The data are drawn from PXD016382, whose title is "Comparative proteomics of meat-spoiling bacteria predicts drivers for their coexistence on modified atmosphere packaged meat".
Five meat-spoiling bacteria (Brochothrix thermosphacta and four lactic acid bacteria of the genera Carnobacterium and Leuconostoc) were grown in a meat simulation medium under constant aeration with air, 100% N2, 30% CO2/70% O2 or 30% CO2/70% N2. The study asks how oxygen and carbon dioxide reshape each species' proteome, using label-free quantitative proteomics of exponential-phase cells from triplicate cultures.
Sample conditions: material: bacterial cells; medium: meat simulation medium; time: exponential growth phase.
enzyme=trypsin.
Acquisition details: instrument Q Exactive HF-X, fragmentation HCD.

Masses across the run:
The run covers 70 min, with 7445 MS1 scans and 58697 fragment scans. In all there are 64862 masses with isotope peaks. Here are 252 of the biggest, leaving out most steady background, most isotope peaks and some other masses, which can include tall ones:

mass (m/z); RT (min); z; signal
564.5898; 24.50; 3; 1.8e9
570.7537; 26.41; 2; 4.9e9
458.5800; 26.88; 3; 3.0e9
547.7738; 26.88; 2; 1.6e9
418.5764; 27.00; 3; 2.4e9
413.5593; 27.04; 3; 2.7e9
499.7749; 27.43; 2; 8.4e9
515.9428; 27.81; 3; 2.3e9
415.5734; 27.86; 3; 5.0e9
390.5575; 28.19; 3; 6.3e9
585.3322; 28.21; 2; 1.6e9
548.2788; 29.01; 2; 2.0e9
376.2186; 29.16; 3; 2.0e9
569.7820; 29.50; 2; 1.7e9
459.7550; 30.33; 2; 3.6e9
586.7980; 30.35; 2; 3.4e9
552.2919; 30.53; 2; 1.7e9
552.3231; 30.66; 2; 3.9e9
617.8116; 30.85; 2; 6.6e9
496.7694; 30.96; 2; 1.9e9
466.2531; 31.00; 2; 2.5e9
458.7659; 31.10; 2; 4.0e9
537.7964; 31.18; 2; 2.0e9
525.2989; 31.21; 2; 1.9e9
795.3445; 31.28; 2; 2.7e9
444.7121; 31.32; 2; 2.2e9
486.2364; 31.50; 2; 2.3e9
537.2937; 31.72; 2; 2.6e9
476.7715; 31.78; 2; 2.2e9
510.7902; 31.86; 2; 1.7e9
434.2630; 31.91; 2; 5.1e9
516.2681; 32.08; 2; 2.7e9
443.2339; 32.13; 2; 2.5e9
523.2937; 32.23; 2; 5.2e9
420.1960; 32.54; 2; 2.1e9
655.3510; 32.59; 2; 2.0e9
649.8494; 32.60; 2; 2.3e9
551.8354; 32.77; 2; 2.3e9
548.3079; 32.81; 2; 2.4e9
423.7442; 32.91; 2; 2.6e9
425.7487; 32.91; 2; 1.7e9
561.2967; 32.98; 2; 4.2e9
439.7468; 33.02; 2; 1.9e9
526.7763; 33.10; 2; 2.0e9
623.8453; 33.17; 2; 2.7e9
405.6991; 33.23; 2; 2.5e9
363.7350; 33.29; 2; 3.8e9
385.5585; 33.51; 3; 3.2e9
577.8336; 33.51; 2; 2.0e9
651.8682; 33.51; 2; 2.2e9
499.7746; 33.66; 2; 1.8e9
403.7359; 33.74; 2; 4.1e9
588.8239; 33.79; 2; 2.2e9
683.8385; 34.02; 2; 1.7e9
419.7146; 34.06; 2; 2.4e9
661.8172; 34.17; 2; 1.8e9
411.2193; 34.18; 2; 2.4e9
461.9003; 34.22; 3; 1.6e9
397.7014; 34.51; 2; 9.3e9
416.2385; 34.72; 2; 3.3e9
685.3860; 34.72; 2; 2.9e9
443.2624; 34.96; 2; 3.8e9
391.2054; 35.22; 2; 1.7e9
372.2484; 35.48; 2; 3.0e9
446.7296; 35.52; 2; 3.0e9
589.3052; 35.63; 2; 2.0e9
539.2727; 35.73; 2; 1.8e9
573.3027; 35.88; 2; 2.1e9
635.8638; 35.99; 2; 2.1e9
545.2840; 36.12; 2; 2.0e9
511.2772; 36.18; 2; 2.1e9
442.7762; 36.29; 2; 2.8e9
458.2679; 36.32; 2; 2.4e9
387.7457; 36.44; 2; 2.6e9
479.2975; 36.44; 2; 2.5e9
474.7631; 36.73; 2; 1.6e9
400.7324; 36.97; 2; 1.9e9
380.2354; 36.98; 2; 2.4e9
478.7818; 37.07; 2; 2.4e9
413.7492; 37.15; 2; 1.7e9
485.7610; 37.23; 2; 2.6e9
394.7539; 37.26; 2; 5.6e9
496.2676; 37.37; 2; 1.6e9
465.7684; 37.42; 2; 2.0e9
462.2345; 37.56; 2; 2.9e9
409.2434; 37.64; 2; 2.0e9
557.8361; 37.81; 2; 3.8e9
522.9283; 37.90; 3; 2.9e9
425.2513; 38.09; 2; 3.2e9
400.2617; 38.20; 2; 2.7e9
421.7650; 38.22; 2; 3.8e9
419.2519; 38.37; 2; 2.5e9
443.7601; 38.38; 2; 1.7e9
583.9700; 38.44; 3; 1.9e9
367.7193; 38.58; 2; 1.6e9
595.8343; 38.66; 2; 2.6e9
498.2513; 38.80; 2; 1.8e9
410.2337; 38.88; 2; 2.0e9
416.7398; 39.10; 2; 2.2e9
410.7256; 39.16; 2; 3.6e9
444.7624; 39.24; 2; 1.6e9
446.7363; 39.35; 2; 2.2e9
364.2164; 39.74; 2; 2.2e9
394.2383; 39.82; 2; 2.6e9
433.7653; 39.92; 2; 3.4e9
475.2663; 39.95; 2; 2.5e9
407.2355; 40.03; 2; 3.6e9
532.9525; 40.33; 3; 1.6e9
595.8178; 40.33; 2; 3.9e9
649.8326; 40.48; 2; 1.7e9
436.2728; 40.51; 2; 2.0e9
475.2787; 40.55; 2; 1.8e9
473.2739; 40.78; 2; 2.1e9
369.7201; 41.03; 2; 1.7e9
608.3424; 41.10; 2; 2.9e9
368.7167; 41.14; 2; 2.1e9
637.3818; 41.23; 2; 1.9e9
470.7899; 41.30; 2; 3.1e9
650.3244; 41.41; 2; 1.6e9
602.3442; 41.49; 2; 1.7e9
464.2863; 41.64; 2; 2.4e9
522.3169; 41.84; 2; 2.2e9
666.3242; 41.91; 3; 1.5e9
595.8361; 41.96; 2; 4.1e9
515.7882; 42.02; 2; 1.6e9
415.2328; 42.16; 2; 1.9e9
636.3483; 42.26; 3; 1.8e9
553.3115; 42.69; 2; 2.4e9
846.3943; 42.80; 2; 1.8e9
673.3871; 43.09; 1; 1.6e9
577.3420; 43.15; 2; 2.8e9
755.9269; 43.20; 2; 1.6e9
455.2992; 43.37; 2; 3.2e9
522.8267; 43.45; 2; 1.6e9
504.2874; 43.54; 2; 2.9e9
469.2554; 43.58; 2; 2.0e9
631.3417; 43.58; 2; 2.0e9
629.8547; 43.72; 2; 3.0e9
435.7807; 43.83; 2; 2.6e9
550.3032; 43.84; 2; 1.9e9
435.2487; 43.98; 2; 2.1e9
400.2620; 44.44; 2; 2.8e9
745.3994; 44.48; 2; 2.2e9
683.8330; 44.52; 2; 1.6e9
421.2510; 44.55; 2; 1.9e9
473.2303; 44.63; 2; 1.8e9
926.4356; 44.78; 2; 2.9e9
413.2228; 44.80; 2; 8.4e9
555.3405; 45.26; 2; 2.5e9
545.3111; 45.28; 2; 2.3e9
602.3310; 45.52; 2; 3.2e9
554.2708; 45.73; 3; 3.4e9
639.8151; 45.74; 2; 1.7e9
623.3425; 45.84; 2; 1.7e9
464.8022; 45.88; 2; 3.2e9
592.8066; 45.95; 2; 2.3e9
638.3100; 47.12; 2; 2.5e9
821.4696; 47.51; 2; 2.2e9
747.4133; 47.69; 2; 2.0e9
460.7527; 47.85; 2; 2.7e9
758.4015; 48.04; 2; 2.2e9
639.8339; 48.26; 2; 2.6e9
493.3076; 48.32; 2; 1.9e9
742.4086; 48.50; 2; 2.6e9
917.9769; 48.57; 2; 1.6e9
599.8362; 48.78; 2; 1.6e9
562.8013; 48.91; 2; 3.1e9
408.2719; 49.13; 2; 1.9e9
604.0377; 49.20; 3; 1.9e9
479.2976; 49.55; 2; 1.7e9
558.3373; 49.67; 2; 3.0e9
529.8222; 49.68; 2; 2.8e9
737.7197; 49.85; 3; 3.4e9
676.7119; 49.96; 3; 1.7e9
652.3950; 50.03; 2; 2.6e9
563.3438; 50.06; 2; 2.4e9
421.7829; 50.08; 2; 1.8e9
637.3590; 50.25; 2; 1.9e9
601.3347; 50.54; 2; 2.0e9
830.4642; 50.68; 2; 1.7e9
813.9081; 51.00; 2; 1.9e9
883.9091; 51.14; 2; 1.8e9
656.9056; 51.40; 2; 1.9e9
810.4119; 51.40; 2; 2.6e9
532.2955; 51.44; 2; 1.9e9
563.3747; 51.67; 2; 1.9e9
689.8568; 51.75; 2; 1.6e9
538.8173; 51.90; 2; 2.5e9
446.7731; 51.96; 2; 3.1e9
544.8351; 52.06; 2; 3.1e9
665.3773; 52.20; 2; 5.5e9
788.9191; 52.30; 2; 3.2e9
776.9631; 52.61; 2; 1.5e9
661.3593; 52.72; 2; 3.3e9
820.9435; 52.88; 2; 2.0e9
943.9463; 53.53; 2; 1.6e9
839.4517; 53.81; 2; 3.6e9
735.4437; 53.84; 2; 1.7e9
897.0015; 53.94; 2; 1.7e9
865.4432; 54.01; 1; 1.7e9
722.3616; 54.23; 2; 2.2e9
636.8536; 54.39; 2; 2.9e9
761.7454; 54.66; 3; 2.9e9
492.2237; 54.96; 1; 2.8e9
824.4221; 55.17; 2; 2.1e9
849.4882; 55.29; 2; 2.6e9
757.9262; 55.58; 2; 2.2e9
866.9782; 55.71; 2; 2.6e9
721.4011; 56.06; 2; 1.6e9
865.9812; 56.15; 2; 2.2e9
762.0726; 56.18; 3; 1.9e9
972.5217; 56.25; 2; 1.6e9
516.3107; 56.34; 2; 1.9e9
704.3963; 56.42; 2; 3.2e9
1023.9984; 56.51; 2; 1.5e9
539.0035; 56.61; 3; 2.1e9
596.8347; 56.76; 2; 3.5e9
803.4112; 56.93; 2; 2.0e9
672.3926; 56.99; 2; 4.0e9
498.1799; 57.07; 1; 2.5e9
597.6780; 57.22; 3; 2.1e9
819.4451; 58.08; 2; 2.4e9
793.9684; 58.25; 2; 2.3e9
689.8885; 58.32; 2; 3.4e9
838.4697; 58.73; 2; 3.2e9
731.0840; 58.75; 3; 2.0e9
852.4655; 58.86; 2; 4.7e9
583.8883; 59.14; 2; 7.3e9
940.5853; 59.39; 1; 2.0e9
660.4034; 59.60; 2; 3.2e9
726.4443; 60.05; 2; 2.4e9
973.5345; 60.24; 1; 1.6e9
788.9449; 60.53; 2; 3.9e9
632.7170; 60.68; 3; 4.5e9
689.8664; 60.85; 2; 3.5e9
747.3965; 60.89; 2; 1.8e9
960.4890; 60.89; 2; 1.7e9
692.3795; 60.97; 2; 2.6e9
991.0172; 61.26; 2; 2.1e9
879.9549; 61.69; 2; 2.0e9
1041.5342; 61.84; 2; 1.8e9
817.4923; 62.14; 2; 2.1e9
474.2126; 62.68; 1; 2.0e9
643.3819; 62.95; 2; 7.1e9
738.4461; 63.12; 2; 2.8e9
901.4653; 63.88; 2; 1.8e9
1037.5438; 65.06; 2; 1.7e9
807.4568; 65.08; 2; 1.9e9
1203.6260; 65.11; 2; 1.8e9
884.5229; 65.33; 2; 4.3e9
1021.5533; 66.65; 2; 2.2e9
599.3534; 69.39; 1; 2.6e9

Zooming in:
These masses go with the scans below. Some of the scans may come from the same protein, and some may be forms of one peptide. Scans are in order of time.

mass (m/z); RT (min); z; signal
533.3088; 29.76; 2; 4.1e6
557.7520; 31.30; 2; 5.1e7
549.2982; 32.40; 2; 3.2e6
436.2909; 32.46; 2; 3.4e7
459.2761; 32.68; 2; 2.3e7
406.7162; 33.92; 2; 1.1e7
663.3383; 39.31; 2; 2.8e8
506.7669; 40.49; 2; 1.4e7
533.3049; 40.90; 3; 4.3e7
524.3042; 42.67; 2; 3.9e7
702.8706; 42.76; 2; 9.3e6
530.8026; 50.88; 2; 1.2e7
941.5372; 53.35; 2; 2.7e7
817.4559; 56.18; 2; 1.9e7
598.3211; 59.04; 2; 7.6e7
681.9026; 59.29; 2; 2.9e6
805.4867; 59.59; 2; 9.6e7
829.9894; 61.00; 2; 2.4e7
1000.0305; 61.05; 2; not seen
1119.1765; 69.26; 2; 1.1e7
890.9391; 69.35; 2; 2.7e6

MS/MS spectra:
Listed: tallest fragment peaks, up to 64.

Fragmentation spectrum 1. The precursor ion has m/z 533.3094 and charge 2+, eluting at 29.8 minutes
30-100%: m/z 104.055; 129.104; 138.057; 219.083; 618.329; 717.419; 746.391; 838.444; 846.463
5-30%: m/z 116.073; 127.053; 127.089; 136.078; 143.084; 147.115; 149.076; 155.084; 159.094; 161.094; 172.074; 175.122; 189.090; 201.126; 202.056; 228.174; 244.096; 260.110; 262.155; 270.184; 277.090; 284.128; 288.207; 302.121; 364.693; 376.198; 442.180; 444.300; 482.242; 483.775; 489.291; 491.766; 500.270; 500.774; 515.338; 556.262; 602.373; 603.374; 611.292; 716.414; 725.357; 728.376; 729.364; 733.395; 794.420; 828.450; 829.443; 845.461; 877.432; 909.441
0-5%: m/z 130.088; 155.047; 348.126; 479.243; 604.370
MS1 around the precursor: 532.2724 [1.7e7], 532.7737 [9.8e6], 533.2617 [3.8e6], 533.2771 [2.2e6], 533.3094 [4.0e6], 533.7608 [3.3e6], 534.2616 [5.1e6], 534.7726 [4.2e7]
What each peak is: y1-H2O 129.104; y1-NH3 130.088; imm(Y) 136.078; y1 147.115; y2-NH3 201.126; b2 228.174; y8++ 483.775; y6 725.357; y7 838.444
Best match: VKLTYDQAK
P(correct): 90%
Protein: AcrB/AcrD/AcrF family protein (CNY62_07945, A0A1D2LEQ3)
Looks chimeric with: AM[Oxidation]ENSAGVLR, 2+, precursor 532.27. Ions: y1 175.122; b2 219.083; y2 288.207; b3 348.126; y4 444.300; y5 515.338; y6 602.373; y7 716.414; y8 845.461

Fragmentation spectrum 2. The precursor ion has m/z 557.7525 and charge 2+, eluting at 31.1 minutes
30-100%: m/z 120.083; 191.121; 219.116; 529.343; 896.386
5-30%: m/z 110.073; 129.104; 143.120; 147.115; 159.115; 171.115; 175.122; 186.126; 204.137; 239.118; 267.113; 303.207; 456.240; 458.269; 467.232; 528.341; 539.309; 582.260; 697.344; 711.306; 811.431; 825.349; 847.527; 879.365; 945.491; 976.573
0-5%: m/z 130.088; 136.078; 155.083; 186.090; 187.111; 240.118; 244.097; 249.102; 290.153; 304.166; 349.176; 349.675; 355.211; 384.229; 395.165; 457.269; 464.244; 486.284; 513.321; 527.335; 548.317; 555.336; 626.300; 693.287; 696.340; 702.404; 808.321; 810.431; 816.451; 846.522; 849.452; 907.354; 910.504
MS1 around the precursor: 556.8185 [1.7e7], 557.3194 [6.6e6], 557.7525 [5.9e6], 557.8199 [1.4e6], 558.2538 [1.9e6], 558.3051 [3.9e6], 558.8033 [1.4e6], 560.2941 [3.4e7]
What each peak is: imm(F) 120.083; imm(Y) 136.078; y1 175.122; int. AN 186.090; a2 191.121; b2 219.116; int. NE 244.097; b3 290.153; y2 304.166; y3 467.232; y4 582.260; y5-H2O 693.287; y5 711.306; y6-NH3 808.321; y6 825.349; y7-NH3 879.365; y7 896.386
Best match: AFANEDYER
P(correct): 99%
Protein: ABC transporter ATP-binding protein (CNY62_00420, A0A1D2KUJ4)
Looks chimeric with: AVENFVTHAK, 2+, precursor 558.31. Ions: y1 147.115; b2 171.115; y5 555.336; y6 702.404; y7 816.451; y8 945.491

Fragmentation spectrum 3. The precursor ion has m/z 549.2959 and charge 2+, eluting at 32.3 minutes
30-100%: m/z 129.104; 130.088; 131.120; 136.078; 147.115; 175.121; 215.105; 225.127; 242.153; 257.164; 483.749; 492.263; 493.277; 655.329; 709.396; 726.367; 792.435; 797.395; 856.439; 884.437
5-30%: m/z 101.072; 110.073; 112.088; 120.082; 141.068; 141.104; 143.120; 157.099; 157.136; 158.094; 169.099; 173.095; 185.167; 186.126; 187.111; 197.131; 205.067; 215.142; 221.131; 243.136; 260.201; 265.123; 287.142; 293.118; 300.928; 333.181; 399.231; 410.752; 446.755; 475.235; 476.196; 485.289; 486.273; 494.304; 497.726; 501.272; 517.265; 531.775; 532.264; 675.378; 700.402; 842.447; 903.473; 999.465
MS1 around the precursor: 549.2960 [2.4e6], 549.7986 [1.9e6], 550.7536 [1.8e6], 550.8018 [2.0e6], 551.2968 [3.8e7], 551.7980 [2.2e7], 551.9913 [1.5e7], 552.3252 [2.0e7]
What each peak is: imm(Q) 101.072; y1-H2O 129.104; y1-NH3 130.088; imm(Y) 136.078; y1 147.115; b2-NH3 225.127; b2 242.153; y2 260.201; y8-H2O++ 483.749; y4 494.304; y6 709.396; y7-CH4SO 792.435; y7 856.439
Best match: LQM[Oxidation]SQAYLK
P(correct): 99%
Protein: Transcriptional regulator (CNY62_10265, A0A1D2LFT7)
Looks chimeric with: VDSAAYPGYR, 2+, precursor 549.77. Ions: y1 175.121; b2 215.105; y4 492.263; y5 655.329; y6 726.367; y8 884.437; y9 999.465

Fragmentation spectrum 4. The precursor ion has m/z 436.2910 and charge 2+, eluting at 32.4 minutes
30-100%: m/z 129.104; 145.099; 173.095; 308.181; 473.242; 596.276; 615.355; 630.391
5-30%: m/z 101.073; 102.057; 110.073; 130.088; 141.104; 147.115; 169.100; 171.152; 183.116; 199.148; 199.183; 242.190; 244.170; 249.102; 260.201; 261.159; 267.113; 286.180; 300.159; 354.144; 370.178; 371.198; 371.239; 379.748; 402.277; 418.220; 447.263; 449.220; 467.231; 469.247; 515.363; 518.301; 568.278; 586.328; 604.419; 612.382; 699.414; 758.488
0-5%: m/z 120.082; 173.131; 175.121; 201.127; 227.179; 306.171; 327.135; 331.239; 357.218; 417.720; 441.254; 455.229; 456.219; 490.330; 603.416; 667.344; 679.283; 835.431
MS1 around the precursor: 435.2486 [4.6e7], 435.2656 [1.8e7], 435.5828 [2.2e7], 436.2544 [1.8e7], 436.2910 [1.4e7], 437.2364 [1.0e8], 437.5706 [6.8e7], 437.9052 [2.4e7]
What each peak is: y1-H2O 129.104; y1-NH3 130.088; y1 147.115; b2 242.190; y2 260.201; y3 331.239; b3 357.218; y7++ 379.748; y4 402.277; y5 515.363; b6 612.382; y6 630.391; y7 758.488
Best match: LKDIAAIK
P(correct): 95%
Protein: AcrB/AcrD/AcrF family protein (CNY62_07945, A0A1D2LEQ3)
Looks chimeric with: HESLEVPASNVK, 3+, precursor 437.24. Ions: b2 267.113; b3 354.144; y4 447.263; b4 467.231; y5 518.301; b5 596.276; y6 615.355

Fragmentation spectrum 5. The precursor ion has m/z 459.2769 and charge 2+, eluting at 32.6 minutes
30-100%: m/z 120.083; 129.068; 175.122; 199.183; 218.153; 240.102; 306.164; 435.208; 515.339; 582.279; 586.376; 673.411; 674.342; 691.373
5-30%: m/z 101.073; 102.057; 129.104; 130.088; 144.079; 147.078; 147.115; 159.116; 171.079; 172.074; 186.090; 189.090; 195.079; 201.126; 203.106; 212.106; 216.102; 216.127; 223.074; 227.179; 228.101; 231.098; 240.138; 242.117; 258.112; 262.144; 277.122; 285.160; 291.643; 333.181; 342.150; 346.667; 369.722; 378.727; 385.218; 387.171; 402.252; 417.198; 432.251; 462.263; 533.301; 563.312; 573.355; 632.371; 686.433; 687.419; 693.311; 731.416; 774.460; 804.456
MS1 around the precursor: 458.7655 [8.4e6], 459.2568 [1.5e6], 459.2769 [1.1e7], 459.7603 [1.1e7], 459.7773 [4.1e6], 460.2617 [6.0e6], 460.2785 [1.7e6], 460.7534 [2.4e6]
What each peak is: imm(Q) 101.073; y1-H2O 129.104; y1-NH3 130.088; y1 147.115; a2 199.183; b2 227.179; y2 262.144; y4 462.263; y5 563.312; y6-NH3 674.342; y6 691.373; y7 804.456
Best match: IIQTSLDK
P(correct): 99%
Protein: ABC transporter ATP-binding protein (CNY62_00420, A0A1D2KUJ4)

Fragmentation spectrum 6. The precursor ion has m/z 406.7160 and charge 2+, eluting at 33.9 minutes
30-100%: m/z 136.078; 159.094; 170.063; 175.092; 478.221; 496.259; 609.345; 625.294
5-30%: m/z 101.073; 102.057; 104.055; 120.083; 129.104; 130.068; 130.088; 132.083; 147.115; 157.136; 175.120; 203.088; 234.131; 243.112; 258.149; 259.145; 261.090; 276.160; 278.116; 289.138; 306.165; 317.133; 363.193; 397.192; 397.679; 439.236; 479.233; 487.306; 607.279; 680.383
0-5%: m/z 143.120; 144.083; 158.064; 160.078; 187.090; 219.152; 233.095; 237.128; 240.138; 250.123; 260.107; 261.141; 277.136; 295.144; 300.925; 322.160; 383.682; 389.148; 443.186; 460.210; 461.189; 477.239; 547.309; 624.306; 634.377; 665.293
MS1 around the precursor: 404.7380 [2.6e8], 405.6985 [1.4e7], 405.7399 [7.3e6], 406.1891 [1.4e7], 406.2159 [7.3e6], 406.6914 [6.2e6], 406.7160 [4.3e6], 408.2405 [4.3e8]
What each peak is: imm(M) 104.055; imm(Y) 136.078; a2 175.092; y1 175.120; b2 203.088; y2-NH3 259.145; y3 439.236; y4-NH3 479.233; y4 496.259; y5 609.345; y6 680.383
Best match: MAIGYTR picked at isotope +1
P(correct): 99%
Protein: AcrB/AcrD/AcrF family protein (CNY62_07945, A0A1D2LEQ3)

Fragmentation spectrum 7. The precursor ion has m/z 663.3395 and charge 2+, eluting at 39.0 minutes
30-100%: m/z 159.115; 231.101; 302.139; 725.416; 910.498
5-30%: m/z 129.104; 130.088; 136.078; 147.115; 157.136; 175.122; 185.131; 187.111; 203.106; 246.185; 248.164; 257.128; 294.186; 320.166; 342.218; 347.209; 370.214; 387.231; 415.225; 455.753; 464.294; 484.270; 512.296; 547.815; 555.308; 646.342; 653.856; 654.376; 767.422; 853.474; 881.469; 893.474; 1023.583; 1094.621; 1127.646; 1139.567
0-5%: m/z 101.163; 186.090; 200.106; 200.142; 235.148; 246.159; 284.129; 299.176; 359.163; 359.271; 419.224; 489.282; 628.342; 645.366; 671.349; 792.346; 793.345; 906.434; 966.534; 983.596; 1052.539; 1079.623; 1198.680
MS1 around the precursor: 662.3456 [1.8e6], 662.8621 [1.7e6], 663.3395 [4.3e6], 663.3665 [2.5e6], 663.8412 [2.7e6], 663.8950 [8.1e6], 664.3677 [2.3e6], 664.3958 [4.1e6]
What each peak is: y1-H2O 129.104; y1-NH3 130.088; imm(Y) 136.078; y1 147.115; a2 159.115; b2 187.111; y2 246.185; y3 359.271; y7 767.422; y8 881.469; y10 1052.539; y11 1139.567
Best match: SVSGNNGGYMIVK
P(correct): 99%
Protein: Transcriptional regulator (CNY62_10265, A0A1D2LFT7)

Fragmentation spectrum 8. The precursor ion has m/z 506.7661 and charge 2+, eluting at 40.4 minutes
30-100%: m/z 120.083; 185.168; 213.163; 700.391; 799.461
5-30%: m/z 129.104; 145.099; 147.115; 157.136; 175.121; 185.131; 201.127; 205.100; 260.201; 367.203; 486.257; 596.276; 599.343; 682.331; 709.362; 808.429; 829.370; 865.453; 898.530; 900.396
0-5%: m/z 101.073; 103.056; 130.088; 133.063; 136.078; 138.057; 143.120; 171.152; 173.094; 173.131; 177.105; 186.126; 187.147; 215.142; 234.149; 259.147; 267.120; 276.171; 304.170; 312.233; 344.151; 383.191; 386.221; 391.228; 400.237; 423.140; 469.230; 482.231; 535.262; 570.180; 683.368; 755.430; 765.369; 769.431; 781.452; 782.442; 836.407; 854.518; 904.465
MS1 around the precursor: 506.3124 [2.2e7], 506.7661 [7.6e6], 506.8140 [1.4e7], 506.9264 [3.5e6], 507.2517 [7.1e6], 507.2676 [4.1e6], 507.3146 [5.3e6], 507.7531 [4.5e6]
What each peak is: imm(F) 120.083; y1-H2O 129.104; y1-NH3 130.088; imm(Y) 136.078; y1 147.115; a2 177.105; b2 205.100; b3 304.170; y3 367.203; y4 482.231; y5 596.276; y6 709.362; y7 808.429; y8 865.453
Best match: FGVINDGYK
P(correct): 99%
Protein: ABC transporter ATP-binding protein (CNY62_00420, A0A1D2KUJ4)

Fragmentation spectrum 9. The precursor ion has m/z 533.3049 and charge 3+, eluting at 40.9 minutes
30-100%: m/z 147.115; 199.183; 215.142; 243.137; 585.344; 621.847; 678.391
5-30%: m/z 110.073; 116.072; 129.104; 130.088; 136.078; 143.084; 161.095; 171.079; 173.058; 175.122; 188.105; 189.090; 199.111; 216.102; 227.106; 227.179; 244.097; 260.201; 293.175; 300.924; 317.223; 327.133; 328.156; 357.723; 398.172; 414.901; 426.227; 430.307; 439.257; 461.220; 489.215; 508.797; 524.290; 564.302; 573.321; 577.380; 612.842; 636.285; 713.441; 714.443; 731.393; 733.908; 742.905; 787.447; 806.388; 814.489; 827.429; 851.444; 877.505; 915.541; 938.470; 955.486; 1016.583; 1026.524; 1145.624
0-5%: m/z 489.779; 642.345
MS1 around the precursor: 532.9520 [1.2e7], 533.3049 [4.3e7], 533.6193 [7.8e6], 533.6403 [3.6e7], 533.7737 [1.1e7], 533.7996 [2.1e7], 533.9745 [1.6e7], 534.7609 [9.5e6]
What each peak is: y1 175.122; int. PE-CO 199.111; a2 215.142; int. PE 227.106; b2 243.137; y5++ 293.175; int. PET 328.156; y11+++ 414.901; y9++ 508.797; y10++ 573.321; y5 585.344; y11-H2O++ 612.842; y11++ 621.847; y12++ 678.391; y6 713.441; y13-H2O++ 733.908; y13++ 742.905; y7 814.489; y8 915.541; y9 1016.583; y10 1145.624
Best match: LELPETTTKPVVDR
P(correct): 99%
Protein: AcrB/AcrD/AcrF family protein (CNY62_07945, A0A1D2LEQ3)
Looks chimeric with: STYHFIGIK, 2+, precursor 533.30. Ions: y1 147.115; b2 189.090; y2 260.201; y3 317.223; y4 430.307; b4 489.215; y5 577.380; b5 636.285; y6 714.443; y7 877.505

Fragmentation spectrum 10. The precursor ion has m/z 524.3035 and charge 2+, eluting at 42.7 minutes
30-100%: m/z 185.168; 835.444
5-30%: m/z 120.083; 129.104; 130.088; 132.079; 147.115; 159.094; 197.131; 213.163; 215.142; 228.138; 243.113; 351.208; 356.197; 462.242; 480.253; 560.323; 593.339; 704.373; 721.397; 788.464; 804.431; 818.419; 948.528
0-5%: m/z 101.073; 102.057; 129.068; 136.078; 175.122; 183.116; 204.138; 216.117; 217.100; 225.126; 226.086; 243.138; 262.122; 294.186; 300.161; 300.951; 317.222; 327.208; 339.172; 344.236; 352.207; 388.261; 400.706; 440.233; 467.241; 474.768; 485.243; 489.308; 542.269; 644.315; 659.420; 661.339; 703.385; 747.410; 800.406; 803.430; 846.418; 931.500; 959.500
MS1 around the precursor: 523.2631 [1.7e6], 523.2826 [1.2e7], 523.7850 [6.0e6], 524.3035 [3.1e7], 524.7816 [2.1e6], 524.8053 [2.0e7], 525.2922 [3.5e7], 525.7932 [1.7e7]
What each peak is: imm(Q) 101.073; imm(E) 102.057; imm(F) 120.083; y1-H2O 129.104; y1-NH3 130.088; y1 147.115; a2 185.168; b2 213.163; int. IE-CO 215.142; int. IE-H2O 225.126; int. LN 228.138; int. NQ 243.113; int. IE 243.138; y2 294.186; int. IEG 300.161; b3 327.208; y3 351.208; int. LNQ 356.197; y4-H2O 462.242; y8++ 474.768; y4 480.253; int. NQIE 485.243; y5 593.339; y6-H2O 703.385; y6-NH3 704.373; y6 721.397; y7-NH3 818.419; y7 835.444; y8-NH3 931.500; y8 948.528
Best match: VLNQIEGFK
P(correct): 99%
Protein: AcrB/AcrD/AcrF family protein (CNY62_07945, A0A1D2LEQ3)
Looks chimeric with: FNEGLTALGK, 2+, precursor 525.29. Ions: y2 204.138; b2 262.122; y3 317.222; y4 388.261; y5 489.308; y7 659.420; y8 788.464

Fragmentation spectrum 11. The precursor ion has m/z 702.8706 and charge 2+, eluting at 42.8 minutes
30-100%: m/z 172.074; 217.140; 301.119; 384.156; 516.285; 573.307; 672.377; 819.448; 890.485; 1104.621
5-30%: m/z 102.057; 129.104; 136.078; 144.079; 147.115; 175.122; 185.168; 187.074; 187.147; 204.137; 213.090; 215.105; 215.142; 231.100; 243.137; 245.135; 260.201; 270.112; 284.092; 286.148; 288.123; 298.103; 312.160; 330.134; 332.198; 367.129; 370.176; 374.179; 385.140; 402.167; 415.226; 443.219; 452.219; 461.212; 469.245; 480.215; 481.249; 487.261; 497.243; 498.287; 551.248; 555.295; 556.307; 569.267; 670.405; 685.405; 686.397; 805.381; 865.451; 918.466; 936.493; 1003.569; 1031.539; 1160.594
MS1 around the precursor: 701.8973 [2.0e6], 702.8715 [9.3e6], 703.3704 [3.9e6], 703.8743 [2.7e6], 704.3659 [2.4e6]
What each peak is: imm(E) 102.057; y1-H2O 129.104; a2 144.079; y1 147.115; b2 172.074; int. GE 187.074; int. TI-CO 187.147; y2 204.137; int. ET-H2O 213.090; int. TI 215.142; int. ET 231.100; int. GET-H2O 270.112; b3-NH3 284.092; int. GET 288.123; b3 301.119; y4 332.198; int. PSGAG 370.176; b4-H2O 384.156; b4-NH3 385.140; b4 402.167; int. ETIA 415.226; b5-H2O 497.243; y6 516.285; y7-H2O 555.295; b6-NH3 569.267; y7 573.307; y8 672.377; y9 819.448; y10 890.485; y11 1003.569; y12 1104.621
Best match: NGETIAFVGPSGAGK
P(correct): 99%
Protein: ABC transporter ATP-binding protein (CNY62_00420, A0A1D2KUJ4)

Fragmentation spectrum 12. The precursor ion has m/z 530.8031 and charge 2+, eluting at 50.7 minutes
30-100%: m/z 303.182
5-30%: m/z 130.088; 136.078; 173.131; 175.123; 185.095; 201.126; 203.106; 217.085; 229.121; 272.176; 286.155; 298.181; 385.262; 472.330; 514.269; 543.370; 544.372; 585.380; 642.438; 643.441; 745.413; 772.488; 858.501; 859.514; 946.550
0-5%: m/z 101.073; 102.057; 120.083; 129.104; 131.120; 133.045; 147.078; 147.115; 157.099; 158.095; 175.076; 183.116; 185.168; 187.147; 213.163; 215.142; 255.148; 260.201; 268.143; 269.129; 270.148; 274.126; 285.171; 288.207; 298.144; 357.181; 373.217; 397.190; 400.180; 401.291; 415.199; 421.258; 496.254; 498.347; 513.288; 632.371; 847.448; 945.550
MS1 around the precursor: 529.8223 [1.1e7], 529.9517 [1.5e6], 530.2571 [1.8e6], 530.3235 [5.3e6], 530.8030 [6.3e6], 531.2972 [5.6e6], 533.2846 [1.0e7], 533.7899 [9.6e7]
What each peak is: imm(C(cam)) 133.045; y1-NH3 158.095; y1 175.123; b2-H2O 185.095; b2 203.106; y2-NH3 255.148; y2 272.176; b3-H2O 298.181; y3 385.262; y4 498.347; y5 585.380; y6 745.413; y7 858.501
Best match: TTLC[Carbamidomethyl]SLLPR
P(correct): 99%
Protein: ABC transporter ATP-binding protein (CNY62_00420, A0A1D2KUJ4)
Looks chimeric with: LSSEVAAILR, 2+, precursor 529.82. Ions: b2 201.126; y2 288.207; y3 401.291; y4 472.330; y5 543.370; y6 642.438; y9 945.550

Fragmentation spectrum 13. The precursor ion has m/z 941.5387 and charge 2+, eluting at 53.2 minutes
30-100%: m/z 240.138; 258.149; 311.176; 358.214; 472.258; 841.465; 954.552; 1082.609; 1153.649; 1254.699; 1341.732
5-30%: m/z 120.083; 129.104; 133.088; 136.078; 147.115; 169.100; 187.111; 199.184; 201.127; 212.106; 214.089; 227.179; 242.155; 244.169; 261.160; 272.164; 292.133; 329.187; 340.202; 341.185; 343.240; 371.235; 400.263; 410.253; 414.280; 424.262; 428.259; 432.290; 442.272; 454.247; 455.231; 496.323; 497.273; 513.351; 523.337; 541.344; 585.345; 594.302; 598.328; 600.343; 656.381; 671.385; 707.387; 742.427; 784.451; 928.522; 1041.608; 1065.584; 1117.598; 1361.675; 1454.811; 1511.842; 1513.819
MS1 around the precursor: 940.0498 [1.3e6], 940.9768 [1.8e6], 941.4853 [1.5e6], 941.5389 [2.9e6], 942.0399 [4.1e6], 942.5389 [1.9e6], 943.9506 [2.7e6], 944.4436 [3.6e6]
What each peak is: y1-H2O 129.104; y1 147.115; b2-H2O 169.100; b2 187.111; int. LS 201.127; int. NP 212.106; b3-H2O 240.138; int. QI 242.155; b3 258.149; y2 261.160; int. SAL 272.164; int. SALG 329.187; y3-H2O 340.202; y3-NH3 341.185; a4 343.240; y3 358.214; b4 371.235; a5 400.263; b5 428.259; y4-H2O 454.247; y4-NH3 455.231; y4 472.258; b6 541.344; y5 585.345; y6 656.381; y8 841.465; b10 928.522; y9 954.552; b11 1041.608; y10-NH3 1065.584; y10 1082.609; y11 1153.649; y12 1254.699; y13 1341.732; y14 1454.811; y15 1511.842
Best match: VSALGLSTAQIGQAINPNK
P(correct): 99%
Protein: AcrB/AcrD/AcrF family protein (CNY62_07945, A0A1D2LEQ3)

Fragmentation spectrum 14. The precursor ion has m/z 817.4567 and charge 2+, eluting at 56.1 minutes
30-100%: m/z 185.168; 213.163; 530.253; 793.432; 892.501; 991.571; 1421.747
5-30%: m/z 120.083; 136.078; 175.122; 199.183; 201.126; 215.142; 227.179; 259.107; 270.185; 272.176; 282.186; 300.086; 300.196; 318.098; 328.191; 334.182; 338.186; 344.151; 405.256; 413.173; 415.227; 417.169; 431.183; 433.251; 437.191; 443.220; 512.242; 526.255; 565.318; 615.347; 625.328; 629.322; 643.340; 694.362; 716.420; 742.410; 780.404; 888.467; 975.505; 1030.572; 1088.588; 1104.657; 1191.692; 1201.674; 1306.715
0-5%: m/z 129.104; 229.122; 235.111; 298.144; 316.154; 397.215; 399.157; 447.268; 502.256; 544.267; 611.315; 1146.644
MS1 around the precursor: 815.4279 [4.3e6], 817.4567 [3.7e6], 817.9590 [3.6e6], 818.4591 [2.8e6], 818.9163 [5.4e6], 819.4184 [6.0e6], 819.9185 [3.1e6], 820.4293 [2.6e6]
What each peak is: imm(Y) 136.078; y1 175.122; a2 185.168; int. SI 201.126; b2 213.163; int. ID 229.122; int. DSI-H2O 298.144; int. DDS-H2O 300.086; a3 300.196; int. DSI 316.154; int. DDS 318.098; b3 328.191; y2 338.186; int. IDD 344.151; a4 415.227; int. IDDS 431.183; b4 443.220; a5 502.256; b5-H2O 512.242; b5 530.253; y4 565.318; a6 615.347; b6-H2O 625.328; b6 643.340; y5 694.362; b7 742.410; y6 793.432; y7 892.501; y8 991.571; y9 1104.657; y10 1191.692; y11 1306.715; y12 1421.747
Best match: VIDDSIVVVENIYR
P(correct): 99%
Protein: AcrB/AcrD/AcrF family protein (CNY62_07945, A0A1D2LEQ3)

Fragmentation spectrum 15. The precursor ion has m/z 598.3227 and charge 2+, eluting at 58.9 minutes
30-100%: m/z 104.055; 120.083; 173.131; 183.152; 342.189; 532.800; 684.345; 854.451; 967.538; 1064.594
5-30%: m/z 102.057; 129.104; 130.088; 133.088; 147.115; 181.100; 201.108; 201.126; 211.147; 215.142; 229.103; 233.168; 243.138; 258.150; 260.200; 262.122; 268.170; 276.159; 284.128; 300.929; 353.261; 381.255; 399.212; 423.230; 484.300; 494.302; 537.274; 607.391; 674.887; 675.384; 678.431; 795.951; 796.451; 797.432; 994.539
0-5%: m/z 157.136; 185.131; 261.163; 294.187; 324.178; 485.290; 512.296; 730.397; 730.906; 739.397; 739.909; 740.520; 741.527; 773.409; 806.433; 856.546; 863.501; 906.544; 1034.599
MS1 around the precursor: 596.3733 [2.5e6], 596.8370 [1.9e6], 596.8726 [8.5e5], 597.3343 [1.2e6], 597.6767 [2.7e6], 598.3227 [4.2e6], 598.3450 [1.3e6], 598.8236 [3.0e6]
What each peak is: imm(E) 102.057; imm(M) 104.055; imm(F) 120.083; y1-H2O 129.104; y1-NH3 130.088; y1 147.115; int. PL-CO 183.152; a2 201.108; int. PL 211.147; b2 229.103; int. IF-CO 233.168; y2-H2O 258.150; int. IF 261.163; int. FN 262.122; int. PLG 268.170; y2 276.159; b3-H2O 324.178; b3 342.189; int. PLGI 381.255; b4 399.212; y3 423.230; a5 484.300; b5 512.296; y9++ 532.800; y4 537.274; y5 684.345; b7 773.409; y6 797.432; y7 854.451; y8 967.538; y9 1064.594
Best match: MPLGIFNFEK
P(correct): 99%
Protein: AcrB/AcrD/AcrF family protein (CNY62_07945, A0A1D2LEQ3)
Looks chimeric with: SLLEADKQDLALSFLK, 3+, precursor 597.67. Ions: b2 201.126; y2 260.200; y4 494.302; y5 607.391; y6 678.431; y8 906.544; y9 1034.599

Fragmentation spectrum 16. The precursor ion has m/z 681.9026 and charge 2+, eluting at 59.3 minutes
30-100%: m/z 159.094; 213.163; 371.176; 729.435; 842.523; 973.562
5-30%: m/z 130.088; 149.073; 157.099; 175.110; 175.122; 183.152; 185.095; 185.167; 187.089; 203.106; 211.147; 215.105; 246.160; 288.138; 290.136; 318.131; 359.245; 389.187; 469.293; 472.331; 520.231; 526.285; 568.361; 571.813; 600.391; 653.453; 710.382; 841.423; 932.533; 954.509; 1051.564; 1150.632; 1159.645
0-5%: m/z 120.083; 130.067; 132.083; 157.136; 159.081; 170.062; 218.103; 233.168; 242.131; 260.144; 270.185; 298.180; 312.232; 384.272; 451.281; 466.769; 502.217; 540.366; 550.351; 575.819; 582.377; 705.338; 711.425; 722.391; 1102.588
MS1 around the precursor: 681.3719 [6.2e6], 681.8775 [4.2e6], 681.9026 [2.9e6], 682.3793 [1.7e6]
What each peak is: y1-NH3 130.088; a2 185.167; b2 213.163; b3 312.232; y9++ 526.285; y10++ 575.819; y6 710.382; y7 841.423; y8 954.509; y9 1051.564; y10 1150.632
Best match: VIVPLMYEALSK
P(correct): 70%
Protein: AcrB/AcrD/AcrF family protein (CNY62_07945, A0A1D2LEQ3), if the peptide is right

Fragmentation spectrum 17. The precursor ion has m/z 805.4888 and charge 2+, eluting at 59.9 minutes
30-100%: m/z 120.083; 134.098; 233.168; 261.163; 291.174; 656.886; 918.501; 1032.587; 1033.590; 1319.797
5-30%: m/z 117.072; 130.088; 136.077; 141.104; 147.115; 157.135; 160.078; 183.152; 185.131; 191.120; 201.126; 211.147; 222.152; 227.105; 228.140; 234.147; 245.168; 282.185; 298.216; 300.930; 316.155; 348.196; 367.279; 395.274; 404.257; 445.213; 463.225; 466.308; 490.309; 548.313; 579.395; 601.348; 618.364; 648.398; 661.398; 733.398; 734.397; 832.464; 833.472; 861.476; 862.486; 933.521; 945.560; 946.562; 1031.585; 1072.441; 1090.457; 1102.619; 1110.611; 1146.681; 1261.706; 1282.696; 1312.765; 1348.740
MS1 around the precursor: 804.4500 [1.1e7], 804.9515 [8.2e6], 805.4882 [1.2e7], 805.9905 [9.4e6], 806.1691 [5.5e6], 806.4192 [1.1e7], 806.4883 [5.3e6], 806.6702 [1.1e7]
What each peak is: y1-NH3 130.088; y1 147.115; a2 157.135; b2 185.131; y2 234.147; b3 298.216; b4 395.274; b6 579.395; y14++ 656.886; y7 661.398; y9 861.476; y10 918.501; y11 1031.585; y12 1102.619; y14 1312.765
Best match: ALIPLAIGAEGSGLISK
P(correct): 99%
Protein: AcrB/AcrD/AcrF family protein (CNY62_07945, A0A1D2LEQ3)

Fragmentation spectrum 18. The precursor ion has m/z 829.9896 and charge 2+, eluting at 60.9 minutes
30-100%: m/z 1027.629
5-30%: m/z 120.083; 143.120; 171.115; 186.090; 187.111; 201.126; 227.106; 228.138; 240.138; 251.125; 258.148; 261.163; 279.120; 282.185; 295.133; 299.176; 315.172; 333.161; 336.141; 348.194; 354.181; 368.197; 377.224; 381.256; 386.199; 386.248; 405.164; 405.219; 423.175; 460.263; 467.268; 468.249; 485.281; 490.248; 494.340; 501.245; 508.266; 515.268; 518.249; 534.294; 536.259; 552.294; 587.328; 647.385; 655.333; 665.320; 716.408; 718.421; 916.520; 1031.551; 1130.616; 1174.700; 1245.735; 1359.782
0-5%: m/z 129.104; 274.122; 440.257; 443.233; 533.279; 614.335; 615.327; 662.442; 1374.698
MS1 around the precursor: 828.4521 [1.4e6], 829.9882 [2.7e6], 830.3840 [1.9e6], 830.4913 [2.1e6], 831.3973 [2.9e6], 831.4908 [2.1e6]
What each peak is: imm(F) 120.083; y1-H2O 129.104; b2 187.111; y2 261.163; b3-H2O 282.185; int. INA 299.176; int. SIN 315.172; int. NAF 333.161; y3 348.194; int. PVIA 381.256; b5-H2O 467.268; b5-NH3 468.249; b5 485.281; int. PVIAL 494.340; y5 534.294; b6-H2O 614.335; b6-NH3 615.327; y6 647.385; y7 718.421; y10 1027.629; y11 1174.700; y12 1245.735; y13 1359.782
Best match: VSINAFPVIALSVSNK
P(correct): 99%
Protein: AcrB/AcrD/AcrF family protein (CNY62_07945, A0A1D2LEQ3)

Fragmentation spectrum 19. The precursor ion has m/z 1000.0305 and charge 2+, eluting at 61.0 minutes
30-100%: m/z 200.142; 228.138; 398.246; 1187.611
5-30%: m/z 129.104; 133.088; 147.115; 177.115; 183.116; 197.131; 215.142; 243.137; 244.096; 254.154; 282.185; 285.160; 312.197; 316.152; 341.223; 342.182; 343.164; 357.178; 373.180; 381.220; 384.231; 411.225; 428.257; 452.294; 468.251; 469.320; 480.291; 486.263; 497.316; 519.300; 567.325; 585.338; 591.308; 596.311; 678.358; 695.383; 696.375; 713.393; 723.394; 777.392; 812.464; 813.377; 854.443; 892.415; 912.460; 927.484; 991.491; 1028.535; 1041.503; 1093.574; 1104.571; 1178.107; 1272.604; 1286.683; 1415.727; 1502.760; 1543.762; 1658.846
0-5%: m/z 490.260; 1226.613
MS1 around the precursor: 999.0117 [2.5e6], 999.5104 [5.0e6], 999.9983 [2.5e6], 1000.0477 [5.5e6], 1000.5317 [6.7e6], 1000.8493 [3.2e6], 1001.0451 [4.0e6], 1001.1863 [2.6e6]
What each peak is: y1-H2O 129.104; y1 147.115; int. VP 197.131; a2 200.142; b2 228.138; int. VSE 316.152; b3 341.223; int. GVSE 373.180; b4-NH3 381.220; b4 398.246; a5 469.320; b5-NH3 480.291; y4 490.260; b5 497.316; b6-NH3 567.325; y5 591.308; b7-H2O 695.383; b7 713.393; y6 777.392; b8 812.464; y7 892.415; y8 991.491; y10 1187.611; y11 1286.683; y12 1415.727; y13 1502.760; y15 1658.846
Best match: NILGVSEVPVVDWTDVEK
P(correct): 90%
Protein: Transcriptional regulator (CNY62_10265, A0A1D2LFT7)

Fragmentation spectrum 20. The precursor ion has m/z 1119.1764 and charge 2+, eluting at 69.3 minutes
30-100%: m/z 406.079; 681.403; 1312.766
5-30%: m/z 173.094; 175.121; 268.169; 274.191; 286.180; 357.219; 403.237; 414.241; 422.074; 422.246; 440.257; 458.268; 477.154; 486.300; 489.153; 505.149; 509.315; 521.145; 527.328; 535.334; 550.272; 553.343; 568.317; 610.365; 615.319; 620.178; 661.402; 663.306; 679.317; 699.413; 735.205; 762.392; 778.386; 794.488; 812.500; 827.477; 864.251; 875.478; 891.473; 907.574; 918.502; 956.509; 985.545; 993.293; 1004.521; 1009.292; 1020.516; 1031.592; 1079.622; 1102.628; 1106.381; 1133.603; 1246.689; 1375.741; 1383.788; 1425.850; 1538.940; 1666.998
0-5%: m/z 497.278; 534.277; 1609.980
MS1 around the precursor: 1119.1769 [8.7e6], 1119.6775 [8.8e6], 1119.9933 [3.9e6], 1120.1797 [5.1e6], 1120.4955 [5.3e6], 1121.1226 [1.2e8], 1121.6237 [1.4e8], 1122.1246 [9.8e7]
Relative to scan 17, the neutral mass is about 627.38 Da heavier. The peaks in common include scan 17's y7, y10, y11, y12 and y14. Moved by the same mass: that scan's b2 to 812.500 (b9 here).
What each peak is: b2 173.094; b3-H2O 268.169; b3 286.180; b4 357.219; b5-H2O 440.257; b5 458.268; b6-H2O 553.343; b7-H2O 610.365; y7 661.402; b8-H2O 681.403; b8 699.413; b9-H2O 794.488; b9 812.500; b10-H2O 907.574; y10 918.502; y11 1031.592; y12 1102.628; y14 1312.766; y15 1425.850; y16 1538.940; y17 1609.980; y18 1666.998
Best match: TAIATIGALIPLAIGAEGSGLISK
P(correct): 99%
Protein: AcrB/AcrD/AcrF family protein (CNY62_07945, A0A1D2LEQ3)

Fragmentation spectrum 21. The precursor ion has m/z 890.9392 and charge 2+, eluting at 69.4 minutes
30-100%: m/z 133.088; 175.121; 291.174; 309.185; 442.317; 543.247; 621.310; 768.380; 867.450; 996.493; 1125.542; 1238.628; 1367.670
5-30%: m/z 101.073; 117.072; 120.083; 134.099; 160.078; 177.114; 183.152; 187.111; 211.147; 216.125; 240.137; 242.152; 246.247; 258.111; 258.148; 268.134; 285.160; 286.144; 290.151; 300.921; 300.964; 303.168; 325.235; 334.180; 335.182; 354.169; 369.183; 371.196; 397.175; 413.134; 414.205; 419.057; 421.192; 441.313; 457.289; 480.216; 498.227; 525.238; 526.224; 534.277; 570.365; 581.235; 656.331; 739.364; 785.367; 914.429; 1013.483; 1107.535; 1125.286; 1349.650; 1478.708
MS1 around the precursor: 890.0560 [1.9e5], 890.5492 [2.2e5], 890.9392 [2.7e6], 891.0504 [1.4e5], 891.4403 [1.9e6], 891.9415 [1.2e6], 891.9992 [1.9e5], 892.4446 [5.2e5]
What each peak is: imm(Q) 101.073; imm(F) 120.083; y1 175.121; int. LQ 242.152; int. QE 258.111; a3 258.148; b3-H2O 268.134; b3 286.144; y2 290.151; int. VFS 334.180; int. LQE 371.196; b4-NH3 397.175; b4 414.205; y3 421.192; b5-H2O 525.238; b5-NH3 526.224; y4 534.277; b5 543.247; y5 621.310; b6 656.331; y12-H2O++ 739.364; y6 768.380; b7 785.367; y7 867.450; b8 914.429; y8 996.493; b9 1013.483; y9-H2O 1107.535; y9 1125.542; y10 1238.628; y11-H2O 1349.650; y11 1367.670; y12-NH3 1478.708
Best match: N[Deamidated]GLQELEEVFSLMDR
P(correct): 98%
Protein: Transcriptional regulator (CNY62_10265, A0A1D2LFT7)

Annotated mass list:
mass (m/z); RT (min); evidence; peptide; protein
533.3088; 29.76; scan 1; VKLTYDQAK; AcrB/AcrD/AcrF family protein (A0A1D2LEQ3)
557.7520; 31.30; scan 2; AFANEDYER; ABC transporter ATP-binding protein (A0A1D2KUJ4)
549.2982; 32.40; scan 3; LQM[Oxidation]SQAYLK; Transcriptional regulator (A0A1D2LFT7)
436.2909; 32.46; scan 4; LKDIAAIK; AcrB/AcrD/AcrF family protein (A0A1D2LEQ3)
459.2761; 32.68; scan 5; IIQTSLDK; ABC transporter ATP-binding protein (A0A1D2KUJ4)
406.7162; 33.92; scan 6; MAIGYTR picked at isotope +1; AcrB/AcrD/AcrF family protein (A0A1D2LEQ3)
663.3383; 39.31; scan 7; SVSGNNGGYMIVK; Transcriptional regulator (A0A1D2LFT7)
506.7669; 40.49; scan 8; FGVINDGYK; ABC transporter ATP-binding protein (A0A1D2KUJ4)
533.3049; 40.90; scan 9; LELPETTTKPVVDR; AcrB/AcrD/AcrF family protein (A0A1D2LEQ3)
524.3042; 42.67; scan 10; VLNQIEGFK; AcrB/AcrD/AcrF family protein (A0A1D2LEQ3)
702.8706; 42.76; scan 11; NGETIAFVGPSGAGK; ABC transporter ATP-binding protein (A0A1D2KUJ4)
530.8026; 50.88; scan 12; TTLC[Carbamidomethyl]SLLPR; ABC transporter ATP-binding protein (A0A1D2KUJ4)
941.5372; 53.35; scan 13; VSALGLSTAQIGQAINPNK; AcrB/AcrD/AcrF family protein (A0A1D2LEQ3)
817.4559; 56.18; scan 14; VIDDSIVVVENIYR; AcrB/AcrD/AcrF family protein (A0A1D2LEQ3)
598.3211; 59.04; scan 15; MPLGIFNFEK; AcrB/AcrD/AcrF family protein (A0A1D2LEQ3)
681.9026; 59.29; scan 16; VIVPLMYEALSK (uncertain); AcrB/AcrD/AcrF family protein (A0A1D2LEQ3), if the peptide is right
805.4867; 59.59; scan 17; ALIPLAIGAEGSGLISK; AcrB/AcrD/AcrF family protein (A0A1D2LEQ3)
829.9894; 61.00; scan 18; VSINAFPVIALSVSNK; AcrB/AcrD/AcrF family protein (A0A1D2LEQ3)
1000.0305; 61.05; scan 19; NILGVSEVPVVDWTDVEK; Transcriptional regulator (A0A1D2LFT7)
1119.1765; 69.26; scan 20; TAIATIGALIPLAIGAEGSGLISK; AcrB/AcrD/AcrF family protein (A0A1D2LEQ3)
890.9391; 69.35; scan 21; N[Deamidated]GLQELEEVFSLMDR; Transcriptional regulator (A0A1D2LFT7)

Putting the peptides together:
- Scans 1, 4, 6, 9, 10, 13, 14, 15, 17, 18 and 20: 11 peptides of AcrB/AcrD/AcrF family protein (CNY62_07945, A0A1D2LEQ3). These scans cover residues 116-145, 183-191, 213-222, 268-275, 408-421, 522-528, 644-652, 722-740 and 964-987 of its 1028 residues. Scan 16 may belong here too.
- Scans 2, 5, 8, 11 and 12: 5 peptides of ABC transporter ATP-binding protein (CNY62_00420, A0A1D2KUJ4). These scans cover residues 208-216, 219-227, 358-381 and 507-514 of its 571 residues.
- Scans 3, 7, 19 and 21: 4 peptides of Transcriptional regulator (CNY62_10265, A0A1D2LFT7). These scans cover residues 35-43, 57-69, 109-123 and 140-157 of its 166 residues.